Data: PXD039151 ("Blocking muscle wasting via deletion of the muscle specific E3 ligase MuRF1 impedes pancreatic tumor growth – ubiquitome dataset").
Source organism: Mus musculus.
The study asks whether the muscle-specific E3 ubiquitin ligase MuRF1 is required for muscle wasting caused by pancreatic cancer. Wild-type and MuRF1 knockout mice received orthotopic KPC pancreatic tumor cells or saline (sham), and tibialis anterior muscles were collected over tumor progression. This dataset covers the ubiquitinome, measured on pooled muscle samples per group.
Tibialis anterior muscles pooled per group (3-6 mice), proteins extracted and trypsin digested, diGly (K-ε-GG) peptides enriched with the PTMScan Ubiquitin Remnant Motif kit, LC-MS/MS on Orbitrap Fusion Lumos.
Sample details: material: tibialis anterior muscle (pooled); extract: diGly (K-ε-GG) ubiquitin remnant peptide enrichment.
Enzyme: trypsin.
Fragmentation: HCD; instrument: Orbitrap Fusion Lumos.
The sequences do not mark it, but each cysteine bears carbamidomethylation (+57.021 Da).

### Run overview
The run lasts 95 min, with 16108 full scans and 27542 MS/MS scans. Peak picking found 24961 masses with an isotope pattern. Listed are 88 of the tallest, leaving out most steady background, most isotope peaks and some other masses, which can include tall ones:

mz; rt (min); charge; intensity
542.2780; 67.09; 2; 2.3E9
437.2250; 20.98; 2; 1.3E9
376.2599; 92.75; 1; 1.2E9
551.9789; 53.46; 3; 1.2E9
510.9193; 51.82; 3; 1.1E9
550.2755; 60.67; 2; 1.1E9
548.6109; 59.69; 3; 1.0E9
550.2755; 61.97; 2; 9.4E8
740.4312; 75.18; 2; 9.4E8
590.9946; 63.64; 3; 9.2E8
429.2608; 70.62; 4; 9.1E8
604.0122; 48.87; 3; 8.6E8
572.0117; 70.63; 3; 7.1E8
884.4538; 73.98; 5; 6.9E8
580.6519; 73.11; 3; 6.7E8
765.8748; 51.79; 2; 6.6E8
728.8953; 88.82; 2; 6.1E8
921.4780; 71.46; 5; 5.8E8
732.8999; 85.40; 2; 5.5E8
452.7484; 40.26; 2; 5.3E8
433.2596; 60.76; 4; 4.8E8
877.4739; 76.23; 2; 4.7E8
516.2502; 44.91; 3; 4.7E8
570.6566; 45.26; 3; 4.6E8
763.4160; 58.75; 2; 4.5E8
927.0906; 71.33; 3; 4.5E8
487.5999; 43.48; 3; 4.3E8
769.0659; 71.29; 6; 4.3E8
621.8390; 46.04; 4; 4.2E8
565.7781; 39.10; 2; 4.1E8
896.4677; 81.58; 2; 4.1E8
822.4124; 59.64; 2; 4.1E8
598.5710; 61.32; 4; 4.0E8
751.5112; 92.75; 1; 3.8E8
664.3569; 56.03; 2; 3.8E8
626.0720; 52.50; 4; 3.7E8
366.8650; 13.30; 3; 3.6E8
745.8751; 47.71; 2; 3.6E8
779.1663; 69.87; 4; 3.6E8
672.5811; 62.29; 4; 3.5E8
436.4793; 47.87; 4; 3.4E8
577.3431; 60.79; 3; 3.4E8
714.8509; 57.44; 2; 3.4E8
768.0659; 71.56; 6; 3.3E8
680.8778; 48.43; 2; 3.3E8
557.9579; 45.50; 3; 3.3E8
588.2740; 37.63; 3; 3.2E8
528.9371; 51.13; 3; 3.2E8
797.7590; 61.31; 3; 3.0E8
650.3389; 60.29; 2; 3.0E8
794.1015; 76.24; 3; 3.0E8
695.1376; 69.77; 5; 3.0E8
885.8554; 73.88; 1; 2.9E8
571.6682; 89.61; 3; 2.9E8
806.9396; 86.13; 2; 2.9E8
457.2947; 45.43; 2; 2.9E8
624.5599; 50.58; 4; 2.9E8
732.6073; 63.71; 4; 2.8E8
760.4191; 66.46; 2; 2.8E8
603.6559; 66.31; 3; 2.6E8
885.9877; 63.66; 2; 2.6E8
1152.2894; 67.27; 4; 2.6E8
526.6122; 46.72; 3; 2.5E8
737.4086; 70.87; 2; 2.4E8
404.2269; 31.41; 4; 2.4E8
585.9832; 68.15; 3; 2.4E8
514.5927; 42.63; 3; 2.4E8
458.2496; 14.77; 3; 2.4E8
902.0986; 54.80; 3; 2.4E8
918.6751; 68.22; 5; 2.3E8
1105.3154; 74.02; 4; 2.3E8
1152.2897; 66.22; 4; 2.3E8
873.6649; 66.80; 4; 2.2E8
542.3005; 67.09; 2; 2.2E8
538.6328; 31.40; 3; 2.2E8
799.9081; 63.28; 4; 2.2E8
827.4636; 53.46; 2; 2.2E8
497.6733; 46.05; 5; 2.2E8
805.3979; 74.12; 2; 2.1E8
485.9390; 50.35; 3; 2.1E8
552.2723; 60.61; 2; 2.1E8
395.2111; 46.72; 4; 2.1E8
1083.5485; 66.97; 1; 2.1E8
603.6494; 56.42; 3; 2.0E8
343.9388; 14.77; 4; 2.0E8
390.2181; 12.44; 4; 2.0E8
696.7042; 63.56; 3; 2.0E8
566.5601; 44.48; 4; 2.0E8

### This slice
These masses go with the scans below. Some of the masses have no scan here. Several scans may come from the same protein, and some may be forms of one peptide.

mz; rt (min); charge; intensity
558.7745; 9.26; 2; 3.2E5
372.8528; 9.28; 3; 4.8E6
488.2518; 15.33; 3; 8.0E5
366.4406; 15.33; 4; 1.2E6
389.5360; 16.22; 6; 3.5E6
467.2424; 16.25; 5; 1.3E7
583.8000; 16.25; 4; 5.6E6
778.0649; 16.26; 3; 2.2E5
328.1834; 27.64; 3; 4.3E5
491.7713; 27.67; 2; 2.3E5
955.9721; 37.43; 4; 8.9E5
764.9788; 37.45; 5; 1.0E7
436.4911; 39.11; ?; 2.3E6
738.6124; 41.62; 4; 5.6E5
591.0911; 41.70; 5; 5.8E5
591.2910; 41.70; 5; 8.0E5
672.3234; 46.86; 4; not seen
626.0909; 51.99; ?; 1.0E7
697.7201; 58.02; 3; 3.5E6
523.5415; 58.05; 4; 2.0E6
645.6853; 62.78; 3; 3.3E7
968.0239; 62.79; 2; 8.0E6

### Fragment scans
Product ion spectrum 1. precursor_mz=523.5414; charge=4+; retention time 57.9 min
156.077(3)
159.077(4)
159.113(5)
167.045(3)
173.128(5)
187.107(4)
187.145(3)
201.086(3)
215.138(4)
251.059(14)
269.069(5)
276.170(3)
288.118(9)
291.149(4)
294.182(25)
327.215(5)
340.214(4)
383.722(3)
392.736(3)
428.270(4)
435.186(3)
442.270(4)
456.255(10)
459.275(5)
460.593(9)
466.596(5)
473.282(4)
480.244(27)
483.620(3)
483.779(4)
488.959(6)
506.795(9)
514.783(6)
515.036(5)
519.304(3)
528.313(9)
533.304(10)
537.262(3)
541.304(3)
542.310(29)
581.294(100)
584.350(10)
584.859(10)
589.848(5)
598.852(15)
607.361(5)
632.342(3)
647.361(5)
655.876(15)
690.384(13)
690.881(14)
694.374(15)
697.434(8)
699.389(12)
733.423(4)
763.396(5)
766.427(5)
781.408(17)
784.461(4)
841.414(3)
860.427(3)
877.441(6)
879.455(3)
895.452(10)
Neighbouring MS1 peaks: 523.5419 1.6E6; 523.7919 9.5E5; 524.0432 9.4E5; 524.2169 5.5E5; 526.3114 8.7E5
Peak assignments:
| m/z | ion |
|---|---|
| 294.182 | y2 +FK |
| 480.244 | y4 +GE |
| 581.294 | y5 +T |
| 291.149 | y5++ |
| 694.374 | y6 +L |
| 781.408 | y7 +S |
| 895.452 | y8 +N |
| 327.215 | b3 +RAV |
| 456.255 | b4 +E |
| 584.350 | b5 +K |
| 697.434 | b6 +L |
| 784.461 | b7 +S |
| 392.736 | b7++ |
| 442.270 | b8++ +V |
| 506.795 | b9++ +E |
| 542.310 | b10++ +A |
| 598.852 | b11++ +L |
| 655.876 | b12++ +N |
| 699.389 | b13++ +S |
| 466.596 | b13+++ |
| 276.170 | y2-H2O |
| 763.396 | y7-H2O |
| 877.441 | y8-H2O |
| 340.214 | b6-H2O++ |
| 533.304 | b10-H2O++ |
| 589.848 | b11-H2O++ |
| 647.361 | b12-NH3++ |
| 690.384 | b13-H2O++ |
| 690.881 | b13-NH3++ |
| 159.077 | TG internal |
| 159.113 | SV-CO internal |
| 187.107 | SV internal |
| 187.145 | LT-CO internal |
| 201.086 | EA internal |
| 215.138 | LT internal |
| 288.118 | TGE internal |
| 435.186 | TGEF internal |
Ranking:
* RAVEKLSVEALNSLTGEFK	0.99

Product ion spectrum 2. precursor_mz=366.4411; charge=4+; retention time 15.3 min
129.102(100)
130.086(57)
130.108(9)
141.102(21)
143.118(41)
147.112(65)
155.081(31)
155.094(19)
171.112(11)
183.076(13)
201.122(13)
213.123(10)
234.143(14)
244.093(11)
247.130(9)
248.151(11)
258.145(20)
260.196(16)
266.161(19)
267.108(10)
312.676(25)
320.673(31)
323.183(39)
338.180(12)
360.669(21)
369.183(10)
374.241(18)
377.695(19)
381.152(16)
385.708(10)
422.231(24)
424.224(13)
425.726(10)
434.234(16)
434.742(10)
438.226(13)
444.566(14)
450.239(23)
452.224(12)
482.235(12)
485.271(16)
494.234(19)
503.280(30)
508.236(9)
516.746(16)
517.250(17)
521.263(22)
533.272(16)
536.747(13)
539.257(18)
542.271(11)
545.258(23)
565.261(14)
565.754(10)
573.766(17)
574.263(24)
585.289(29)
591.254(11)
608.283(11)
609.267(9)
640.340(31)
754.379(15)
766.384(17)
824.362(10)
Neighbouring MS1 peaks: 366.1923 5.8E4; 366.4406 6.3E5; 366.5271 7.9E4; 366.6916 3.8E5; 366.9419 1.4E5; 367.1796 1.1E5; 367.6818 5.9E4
Peak assignments:
| m/z | ion |
|---|---|
| 147.112 | y1 +K |
| 260.196 | y2 +L |
| 374.241 | y3 +N |
| 503.280 | y4 +E |
| 640.340 | y5 +H |
| 320.673 | y5++ |
| 754.379 | y6 +N |
| 377.695 | y6++ |
| 434.234 | y7++ +L |
| 542.271 | y9++ +TD |
| 545.258 | b8++ |
| 129.102 | y1-H2O |
| 130.086 | y1-NH3 |
| 485.271 | y4-H2O |
| 369.183 | y6-NH3++ |
| 425.726 | y7-NH3++ |
| 533.272 | y9-H2O++ |
| 536.747 | b8-NH3++ |
| 381.152 | NHE internal |
| 494.234 | LNHE internal |
Ranking:
* HK[GG]TDLNHENLK	0.99

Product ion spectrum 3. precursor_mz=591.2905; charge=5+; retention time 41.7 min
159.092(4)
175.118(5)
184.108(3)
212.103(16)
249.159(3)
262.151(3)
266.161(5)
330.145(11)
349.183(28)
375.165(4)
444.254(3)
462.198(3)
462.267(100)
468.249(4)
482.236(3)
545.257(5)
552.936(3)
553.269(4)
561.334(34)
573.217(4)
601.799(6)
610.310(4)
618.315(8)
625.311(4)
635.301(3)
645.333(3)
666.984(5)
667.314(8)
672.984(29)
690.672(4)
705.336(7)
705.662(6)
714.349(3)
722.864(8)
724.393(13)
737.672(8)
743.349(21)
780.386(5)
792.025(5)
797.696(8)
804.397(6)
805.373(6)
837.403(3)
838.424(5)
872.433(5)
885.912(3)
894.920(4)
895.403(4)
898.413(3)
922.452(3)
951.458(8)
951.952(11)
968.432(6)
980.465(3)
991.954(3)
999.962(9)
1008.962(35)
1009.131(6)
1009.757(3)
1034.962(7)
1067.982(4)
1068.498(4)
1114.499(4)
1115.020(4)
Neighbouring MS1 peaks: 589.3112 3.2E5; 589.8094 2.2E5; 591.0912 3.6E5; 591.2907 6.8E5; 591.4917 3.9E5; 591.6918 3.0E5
Peak assignments:
| m/z | ion |
|---|---|
| 175.118 | y1 +R |
| 262.151 | y2 +S |
| 349.183 | y3 +S |
| 462.267 | y4 +L |
| 561.334 | y5 +V |
| 724.393 | y6 +Y |
| 468.249 | y8++ +PN |
| 266.161 | b2 +HK |
| 184.108 | b3++ +T |
| 482.236 | b4 +D |
| 545.257 | b9++ |
| 601.799 | b10++ +L |
| 722.864 | b11++ +K[GG] |
| 837.403 | b14++ +GGD |
| 894.920 | b15++ +D |
| 951.458 | b16++ +L |
| 1008.962 | b17++ +D |
| 672.984 | b17+++ |
| 705.336 | b18+++ +P |
| 743.349 | b19+++ +N |
| 797.696 | b20+++ +Y |
| 444.254 | y4-H2O |
| 980.465 | y17-NH3++ |
| 714.349 | b11-NH3++ |
| 885.912 | b15-H2O++ |
| 999.962 | b17-H2O++ |
| 212.103 | PN internal |
| 375.165 | PNY internal |
| 951.952 | b16++ iso1 |
Ranking:
* HKTDLNHENLK[GG]GGDDLDPNYVLSSR at M+1	0.98

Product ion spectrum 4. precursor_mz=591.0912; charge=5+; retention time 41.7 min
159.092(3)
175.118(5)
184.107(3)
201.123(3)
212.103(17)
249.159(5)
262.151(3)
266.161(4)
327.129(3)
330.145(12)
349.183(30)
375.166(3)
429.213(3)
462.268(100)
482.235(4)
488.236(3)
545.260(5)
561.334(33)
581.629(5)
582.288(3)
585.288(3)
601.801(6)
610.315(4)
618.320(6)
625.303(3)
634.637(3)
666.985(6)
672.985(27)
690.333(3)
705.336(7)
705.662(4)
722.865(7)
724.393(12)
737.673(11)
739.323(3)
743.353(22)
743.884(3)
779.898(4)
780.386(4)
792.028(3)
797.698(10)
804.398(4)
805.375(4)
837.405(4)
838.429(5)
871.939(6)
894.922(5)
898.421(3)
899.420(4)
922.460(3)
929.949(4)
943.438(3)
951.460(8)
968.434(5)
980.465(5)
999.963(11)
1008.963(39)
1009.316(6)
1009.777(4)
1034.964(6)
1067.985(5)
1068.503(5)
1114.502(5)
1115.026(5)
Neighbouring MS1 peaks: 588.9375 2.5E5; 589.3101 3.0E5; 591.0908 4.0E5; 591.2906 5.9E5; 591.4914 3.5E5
Peak assignments:
| m/z | ion |
|---|---|
| 175.118 | y1 +R |
| 262.151 | y2 +S |
| 349.183 | y3 +S |
| 462.268 | y4 +L |
| 561.334 | y5 +V |
| 724.393 | y6 +Y |
| 838.429 | y7 +N |
| 266.161 | b2 +HK |
| 184.107 | b3++ +T |
| 482.235 | b4 +D |
| 488.236 | b8++ |
| 545.260 | b9++ +N |
| 601.801 | b10++ +L |
| 722.865 | b11++ +K[GG] |
| 779.898 | b13++ +GG |
| 837.405 | b14++ +D |
| 894.922 | b15++ +D |
| 951.460 | b16++ +L |
| 634.637 | b16+++ |
| 1008.963 | b17++ +D |
| 672.985 | b17+++ |
| 705.336 | b18+++ +P |
| 1114.502 | b19++ +N |
| 743.353 | b19+++ |
| 797.698 | b20+++ +Y |
| 980.465 | y17-NH3++ |
| 999.963 | b17-H2O++ |
| 201.123 | LS internal |
| 212.103 | PN internal |
| 327.129 | DPN internal |
| 375.166 | PNY internal |
Ranking:
* HKTDLNHENLK[GG]GGDDLDPNYVLSSR	0.99

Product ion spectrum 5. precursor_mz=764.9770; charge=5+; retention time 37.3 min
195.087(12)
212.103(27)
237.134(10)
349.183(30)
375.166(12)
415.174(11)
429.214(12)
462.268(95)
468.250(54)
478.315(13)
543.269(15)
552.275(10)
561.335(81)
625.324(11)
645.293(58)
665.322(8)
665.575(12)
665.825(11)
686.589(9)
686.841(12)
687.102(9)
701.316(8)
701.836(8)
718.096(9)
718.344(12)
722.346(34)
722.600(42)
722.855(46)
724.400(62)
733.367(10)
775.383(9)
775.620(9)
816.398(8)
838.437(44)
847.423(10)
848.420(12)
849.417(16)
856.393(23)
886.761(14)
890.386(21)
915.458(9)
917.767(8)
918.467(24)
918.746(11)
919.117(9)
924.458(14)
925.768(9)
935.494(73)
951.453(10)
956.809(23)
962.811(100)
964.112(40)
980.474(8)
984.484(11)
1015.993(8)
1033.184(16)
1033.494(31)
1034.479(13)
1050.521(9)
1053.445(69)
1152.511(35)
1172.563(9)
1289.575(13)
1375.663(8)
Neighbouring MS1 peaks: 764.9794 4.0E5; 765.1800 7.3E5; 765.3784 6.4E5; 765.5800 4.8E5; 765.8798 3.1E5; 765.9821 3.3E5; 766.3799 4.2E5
Compared with scan 4, this peptide measures about 869.43 Da heavier. Recurring here: that scan's y3, y4, y5, y6 and y7. Moved by the same mass, divided by the ion's charge: that scan's b16+++ to 924.458 (b25+++ here).
Peak assignments:
| m/z | ion |
|---|---|
| 349.183 | y3 +SSR |
| 462.268 | y4 +L |
| 561.335 | y5 +V |
| 724.400 | y6 +Y |
| 838.437 | y7 +N |
| 935.494 | y8 +P |
| 468.250 | y8++ |
| 1050.521 | y9 +D |
| 195.087 | b2 +HG |
| 415.174 | b4 +GY |
| 543.269 | b5 +K |
| 856.393 | b8 +PTD |
| 984.484 | b9 +K |
| 625.324 | b11++ +HK |
| 733.367 | b13++ +TD |
| 915.458 | b16++ +LNH |
| 848.420 | b23+++ |
| 886.761 | b24+++ +D |
| 924.458 | b25+++ +L |
| 918.467 | y8-NH3 |
| 1033.494 | y9-NH3 |
| 1375.663 | y12-H2O |
| 552.275 | b10-H2O++ |
| 212.103 | PN internal |
| 375.166 | PNY internal |
Ranking:
* HGGYKPTDKHKTDLNHENLKGGDDLDPNYVLSSR	0.99

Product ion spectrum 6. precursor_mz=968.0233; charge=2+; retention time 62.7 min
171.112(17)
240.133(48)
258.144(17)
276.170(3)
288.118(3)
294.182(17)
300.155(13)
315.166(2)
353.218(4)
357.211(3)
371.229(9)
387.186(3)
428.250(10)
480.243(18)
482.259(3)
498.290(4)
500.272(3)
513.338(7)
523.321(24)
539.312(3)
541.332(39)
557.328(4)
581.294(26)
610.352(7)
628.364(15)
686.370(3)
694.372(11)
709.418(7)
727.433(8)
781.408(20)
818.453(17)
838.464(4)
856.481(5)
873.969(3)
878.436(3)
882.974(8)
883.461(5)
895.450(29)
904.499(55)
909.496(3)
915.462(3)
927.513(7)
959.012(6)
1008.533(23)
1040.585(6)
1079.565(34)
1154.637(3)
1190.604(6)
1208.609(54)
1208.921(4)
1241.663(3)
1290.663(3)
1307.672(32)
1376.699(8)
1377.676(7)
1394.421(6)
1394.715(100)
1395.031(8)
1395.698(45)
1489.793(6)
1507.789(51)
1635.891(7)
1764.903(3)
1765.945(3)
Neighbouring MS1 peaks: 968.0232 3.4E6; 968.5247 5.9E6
Against scan 1, the neutral mass is about 156.10 Da lighter. Shared peaks include that scan's y2, y4, y5, y6, y7 and y8. Shifted by that mass: scan 1's b3 to 171.112 (b2 here), b4 to 300.155 (b3 here), b5 to 428.250 (b4 here), b6 to 541.332 (b5 here), b7 to 628.364 (b6 here).
Peak assignments:
| m/z | ion |
|---|---|
| 294.182 | y2 +FK |
| 480.243 | y4 +GE |
| 581.294 | y5 +T |
| 694.372 | y6 +L |
| 781.408 | y7 +S |
| 895.450 | y8 +N |
| 1008.533 | y9 +L |
| 1079.565 | y10 +A |
| 1208.609 | y11 +E |
| 1307.672 | y12 +V |
| 1394.715 | y13 +S |
| 1507.789 | y14 +L |
| 1635.891 | y15 +K |
| 818.453 | y15++ |
| 1764.903 | y16 +E |
| 882.974 | y16++ |
| 171.112 | b2 +AV |
| 300.155 | b3 +E |
| 428.250 | b4 +K |
| 541.332 | b5 +L |
| 628.364 | b6 +S |
| 727.433 | b7 +V |
| 856.481 | b8 +E |
| 927.513 | b9 +A |
| 1040.585 | b10 +L |
| 1154.637 | b11 +N |
| 1241.663 | b12 +S |
| 276.170 | y2-H2O |
| 878.436 | y8-NH3 |
| 1190.604 | y11-H2O |
| 1290.663 | y12-NH3 |
| 1376.699 | y13-H2O |
| 1377.676 | y13-NH3 |
| 1489.793 | y14-H2O |
| 873.969 | y16-H2O++ |
| 523.321 | b5-H2O |
| 610.352 | b6-H2O |
| 709.418 | b7-H2O |
| 838.464 | b8-H2O |
| 909.496 | b9-H2O |
| 513.338 | a5 |
| 959.012 | prec-H2O++ |
| 240.133 | EK-H2O internal |
| 258.144 | EK internal |
| 288.118 | TGE internal |
| 315.166 | LNS internal |
| 353.218 | EKL-H2O internal |
| 357.211 | VEK internal |
| 371.229 | EKL internal |
| 387.186 | SVEA internal |
Ranking:
* AVEKLSVEALNSLTGEFK	0.99

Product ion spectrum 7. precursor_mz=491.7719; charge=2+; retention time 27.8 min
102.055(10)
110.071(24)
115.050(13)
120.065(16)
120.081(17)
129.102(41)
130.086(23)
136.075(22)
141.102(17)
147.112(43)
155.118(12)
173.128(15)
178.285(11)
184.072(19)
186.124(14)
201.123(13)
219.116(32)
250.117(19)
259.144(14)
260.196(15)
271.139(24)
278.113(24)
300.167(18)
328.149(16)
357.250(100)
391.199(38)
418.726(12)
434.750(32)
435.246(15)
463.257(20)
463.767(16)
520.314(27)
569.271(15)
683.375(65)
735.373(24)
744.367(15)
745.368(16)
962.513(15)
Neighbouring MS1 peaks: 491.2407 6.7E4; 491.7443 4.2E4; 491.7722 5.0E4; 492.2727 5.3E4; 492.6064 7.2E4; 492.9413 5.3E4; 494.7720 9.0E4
Peak assignments:
| m/z | ion |
|---|---|
| 147.112 | y1 +K |
| 260.196 | y2 +L |
| 357.250 | y3 +P |
| 520.314 | y4 +Y |
| 683.375 | y5 +Y |
| 463.257 | y6++ +K[GG] |
| 300.167 | b2 +GK[GG] |
| 129.102 | y1-H2O |
| 130.086 | y1-NH3 |
| 569.271 | K[GG]YY internal |
| 136.075 | imm Y |
Ranking:
* GK[GG]YYPLK	0.99

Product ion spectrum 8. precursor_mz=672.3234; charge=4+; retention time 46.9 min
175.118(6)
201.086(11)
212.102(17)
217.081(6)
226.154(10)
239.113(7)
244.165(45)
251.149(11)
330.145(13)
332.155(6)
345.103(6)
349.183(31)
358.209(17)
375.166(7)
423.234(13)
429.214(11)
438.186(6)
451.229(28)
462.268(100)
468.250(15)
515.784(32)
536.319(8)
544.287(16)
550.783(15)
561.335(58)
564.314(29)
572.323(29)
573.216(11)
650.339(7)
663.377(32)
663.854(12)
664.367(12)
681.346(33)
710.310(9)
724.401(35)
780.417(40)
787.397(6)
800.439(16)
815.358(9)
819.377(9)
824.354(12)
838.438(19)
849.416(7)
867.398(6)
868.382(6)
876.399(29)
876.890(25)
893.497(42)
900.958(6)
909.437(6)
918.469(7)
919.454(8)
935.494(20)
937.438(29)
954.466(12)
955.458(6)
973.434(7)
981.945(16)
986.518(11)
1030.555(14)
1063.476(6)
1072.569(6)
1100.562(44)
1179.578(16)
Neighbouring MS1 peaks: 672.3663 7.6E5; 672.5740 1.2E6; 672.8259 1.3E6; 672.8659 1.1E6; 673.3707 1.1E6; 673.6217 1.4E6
Against scan 4, this peptide measures about 265.16 Da lighter. The peaks in common include that scan's y1, y3, y4, y5, y6 and y7. Moved by the same mass, divided by the ion's charge: scan 4's b4 to 217.081 (b2 here), b17++ to 876.399 (b15++ here), b19++ to 981.945 (b17++ here).
Peak assignments:
| m/z | ion |
|---|---|
| 175.118 | y1 +R |
| 349.183 | y3 +SS |
| 462.268 | y4 +L |
| 561.335 | y5 +V |
| 724.401 | y6 +Y |
| 838.438 | y7 +N |
| 935.494 | y8 +P |
| 468.250 | y8++ |
| 217.081 | b2 +TD |
| 710.310 | b6 |
| 824.354 | b7 +N |
| 937.438 | b8 +L |
| 1179.578 | b9 +K[GG] |
| 876.399 | b15++ |
| 981.945 | b17++ +PN |
| 1063.476 | b18++ +Y |
| 332.155 | y3-NH3 |
| 918.469 | y8-NH3 |
| 867.398 | b15-H2O++ |
| 973.434 | b17-NH3++ |
| 909.437 | a8 |
| 345.103 | GGDD internal |
| 375.166 | PNY internal |
Ranking:
* TDLNHENLK[GG]GGDDLDPNYVLSSR	0.99

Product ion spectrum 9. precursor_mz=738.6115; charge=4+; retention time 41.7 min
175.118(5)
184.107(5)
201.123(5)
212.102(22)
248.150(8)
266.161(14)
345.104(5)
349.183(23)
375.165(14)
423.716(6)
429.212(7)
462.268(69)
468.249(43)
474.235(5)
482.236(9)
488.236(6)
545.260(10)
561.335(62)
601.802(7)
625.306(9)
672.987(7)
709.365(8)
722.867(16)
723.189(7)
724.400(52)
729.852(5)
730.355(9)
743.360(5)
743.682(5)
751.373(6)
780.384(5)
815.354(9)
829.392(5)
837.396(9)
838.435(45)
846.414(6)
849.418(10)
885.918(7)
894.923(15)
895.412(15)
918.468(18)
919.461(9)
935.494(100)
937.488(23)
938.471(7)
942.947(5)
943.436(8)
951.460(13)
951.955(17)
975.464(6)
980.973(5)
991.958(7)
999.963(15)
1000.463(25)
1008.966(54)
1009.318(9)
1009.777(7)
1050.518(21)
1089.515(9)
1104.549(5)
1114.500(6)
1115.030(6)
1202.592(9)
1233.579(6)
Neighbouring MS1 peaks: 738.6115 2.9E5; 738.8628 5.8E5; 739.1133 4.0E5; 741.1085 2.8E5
Same neutral mass as scan 4, in a different charge state and at about the same time. The peaks in common include scan 4's b19++, b19+++, y1, y3, y4, y5, y6 and y7.
Peak assignments:
| m/z | ion |
|---|---|
| 175.118 | y1 +R |
| 349.183 | y3 +SS |
| 462.268 | y4 +L |
| 561.335 | y5 +V |
| 724.400 | y6 +Y |
| 838.435 | y7 +N |
| 935.494 | y8 +P |
| 468.249 | y8++ |
| 1050.518 | y9 +D |
| 266.161 | b2 +HK |
| 184.107 | b3++ +T |
| 482.236 | b4 +D |
| 709.365 | b6 +LN |
| 846.414 | b7 +H |
| 423.716 | b7++ |
| 975.464 | b8 +E |
| 488.236 | b8++ |
| 1089.515 | b9 +N |
| 545.260 | b9++ |
| 1202.592 | b10 +L |
| 601.802 | b10++ |
| 722.867 | b11++ +K[GG] |
| 751.373 | b12++ +G |
| 837.396 | b14++ +GD |
| 894.923 | b15++ +D |
| 951.460 | b16++ +L |
| 1008.966 | b17++ +D |
| 672.987 | b17+++ |
| 1114.500 | b19++ +PN |
| 743.360 | b19+++ |
| 918.468 | y8-NH3 |
| 248.150 | b2-H2O |
| 829.392 | b7-NH3 |
| 885.918 | b15-H2O++ |
| 942.947 | b16-NH3++ |
| 999.963 | b17-H2O++ |
| 1000.463 | b17-NH3++ |
| 201.123 | LS internal |
| 212.102 | PN internal |
| 345.104 | GGDD internal |
| 375.165 | PNY internal |
| 474.235 | PNYV internal |
| 951.955 | b16++ iso1 |
Ranking:
* HKTDLNHENLK[GG]GGDDLDPNYVLSSR	0.99

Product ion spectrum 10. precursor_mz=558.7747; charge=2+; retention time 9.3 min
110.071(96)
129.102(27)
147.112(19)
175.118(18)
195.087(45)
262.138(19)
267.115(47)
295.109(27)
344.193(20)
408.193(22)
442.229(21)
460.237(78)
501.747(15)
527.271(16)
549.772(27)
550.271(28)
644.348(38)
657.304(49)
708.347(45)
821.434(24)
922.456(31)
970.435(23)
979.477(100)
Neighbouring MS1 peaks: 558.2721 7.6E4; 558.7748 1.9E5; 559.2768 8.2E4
Peak assignments:
| m/z | ion |
|---|---|
| 147.112 | y1 +K |
| 262.138 | y2 +D |
| 460.237 | y4 +PT |
| 922.456 | y7 +GYK[GG] |
| 979.477 | y8 +G |
| 195.087 | b2 +HG |
| 657.304 | b5 +GYK[GG] |
| 970.435 | b8 +PTD |
| 129.102 | y1-H2O |
| 442.229 | y4-H2O |
| 549.772 | prec-H2O++ |
| 110.071 | imm H |
| 550.271 | prec-H2O++ iso1 |
Ranking:
* HGGYK[GG]PTDK	0.99

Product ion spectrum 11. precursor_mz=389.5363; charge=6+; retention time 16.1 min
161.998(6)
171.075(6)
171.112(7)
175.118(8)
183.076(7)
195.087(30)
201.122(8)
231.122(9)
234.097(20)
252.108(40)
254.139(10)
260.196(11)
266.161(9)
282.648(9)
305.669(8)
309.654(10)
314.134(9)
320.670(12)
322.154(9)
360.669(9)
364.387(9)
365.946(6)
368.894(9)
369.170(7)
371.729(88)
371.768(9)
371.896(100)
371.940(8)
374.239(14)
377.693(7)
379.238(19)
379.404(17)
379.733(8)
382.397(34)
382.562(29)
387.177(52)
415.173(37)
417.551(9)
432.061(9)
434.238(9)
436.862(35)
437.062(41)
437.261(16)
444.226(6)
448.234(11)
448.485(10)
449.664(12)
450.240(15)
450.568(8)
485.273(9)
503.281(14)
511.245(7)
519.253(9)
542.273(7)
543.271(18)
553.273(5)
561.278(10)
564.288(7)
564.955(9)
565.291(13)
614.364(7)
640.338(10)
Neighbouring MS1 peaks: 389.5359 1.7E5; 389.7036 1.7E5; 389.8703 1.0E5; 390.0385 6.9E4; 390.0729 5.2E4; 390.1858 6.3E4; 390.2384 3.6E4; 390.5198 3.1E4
Against scan 5, this peptide measures about 1488.67 Da lighter. Shared peaks include scan 5's b2, b4 and b5.
Peak assignments:
| m/z | ion |
|---|---|
| 260.196 | y2 +LK |
| 374.239 | y3 +N |
| 503.281 | y4 +E |
| 640.338 | y5 +H |
| 377.693 | y6++ +N |
| 434.238 | y7++ +L |
| 542.273 | y9++ +TD |
| 450.240 | y11+++ +HK |
| 195.087 | b2 +HG |
| 252.108 | b3 +G |
| 415.173 | b4 +Y |
| 543.271 | b5 +K |
| 320.670 | b6++ +P |
| 561.278 | b10++ |
| 564.955 | b15+++ |
| 485.273 | y4-H2O |
| 234.097 | b3-H2O |
| 387.177 | a4 |
| 314.134 | PTD internal |
| 565.291 | b15+++ iso1 |
Ranking:
* HGGYKPTDKHKTDLNHENLK	0.99

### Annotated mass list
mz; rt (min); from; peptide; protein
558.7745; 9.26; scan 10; HGGYK[GG]PTDK; Ckm
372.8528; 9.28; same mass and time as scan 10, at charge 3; HGGYK[GG]PTDK; Ckm
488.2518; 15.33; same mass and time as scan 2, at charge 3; HK[GG]TDLNHENLK; Ckm
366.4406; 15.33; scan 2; HK[GG]TDLNHENLK; Ckm
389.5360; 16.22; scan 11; HGGYKPTDKHKTDLNHENLK; Ckm
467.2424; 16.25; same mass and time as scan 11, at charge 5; HGGYKPTDKHKTDLNHENLK; Ckm
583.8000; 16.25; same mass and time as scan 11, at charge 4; HGGYKPTDKHKTDLNHENLK; Ckm
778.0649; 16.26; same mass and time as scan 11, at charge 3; HGGYKPTDKHKTDLNHENLK; Ckm
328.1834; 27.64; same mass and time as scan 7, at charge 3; GK[GG]YYPLK; Ckm
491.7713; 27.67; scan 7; GK[GG]YYPLK; Ckm
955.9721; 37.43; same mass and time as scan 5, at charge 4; HGGYKPTDKHKTDLNHENLKGGDDLDPNYVLSSR; Ckm
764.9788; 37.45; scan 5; HGGYKPTDKHKTDLNHENLKGGDDLDPNYVLSSR; Ckm
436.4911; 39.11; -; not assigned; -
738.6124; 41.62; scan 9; HKTDLNHENLK[GG]GGDDLDPNYVLSSR; Ckm
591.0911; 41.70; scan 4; HKTDLNHENLK[GG]GGDDLDPNYVLSSR; Ckm
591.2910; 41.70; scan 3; HKTDLNHENLK[GG]GGDDLDPNYVLSSR at M+1; Ckm
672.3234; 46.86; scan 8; TDLNHENLK[GG]GGDDLDPNYVLSSR; Ckm
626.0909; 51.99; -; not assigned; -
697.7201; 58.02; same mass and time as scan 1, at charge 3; RAVEKLSVEALNSLTGEFK; Ckm
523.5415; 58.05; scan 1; RAVEKLSVEALNSLTGEFK; Ckm
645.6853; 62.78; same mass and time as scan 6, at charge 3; AVEKLSVEALNSLTGEFK; Ckm
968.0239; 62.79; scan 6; AVEKLSVEALNSLTGEFK; Ckm

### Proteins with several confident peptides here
- Scans 1, 2, 3, 4, 5, 6, 7, 8, 9, 10 and 11: 9 peptides of Creatine kinase M-type (Ckm, P07310). These scans cover residues 97-130 and 152-177 of its 381 residues.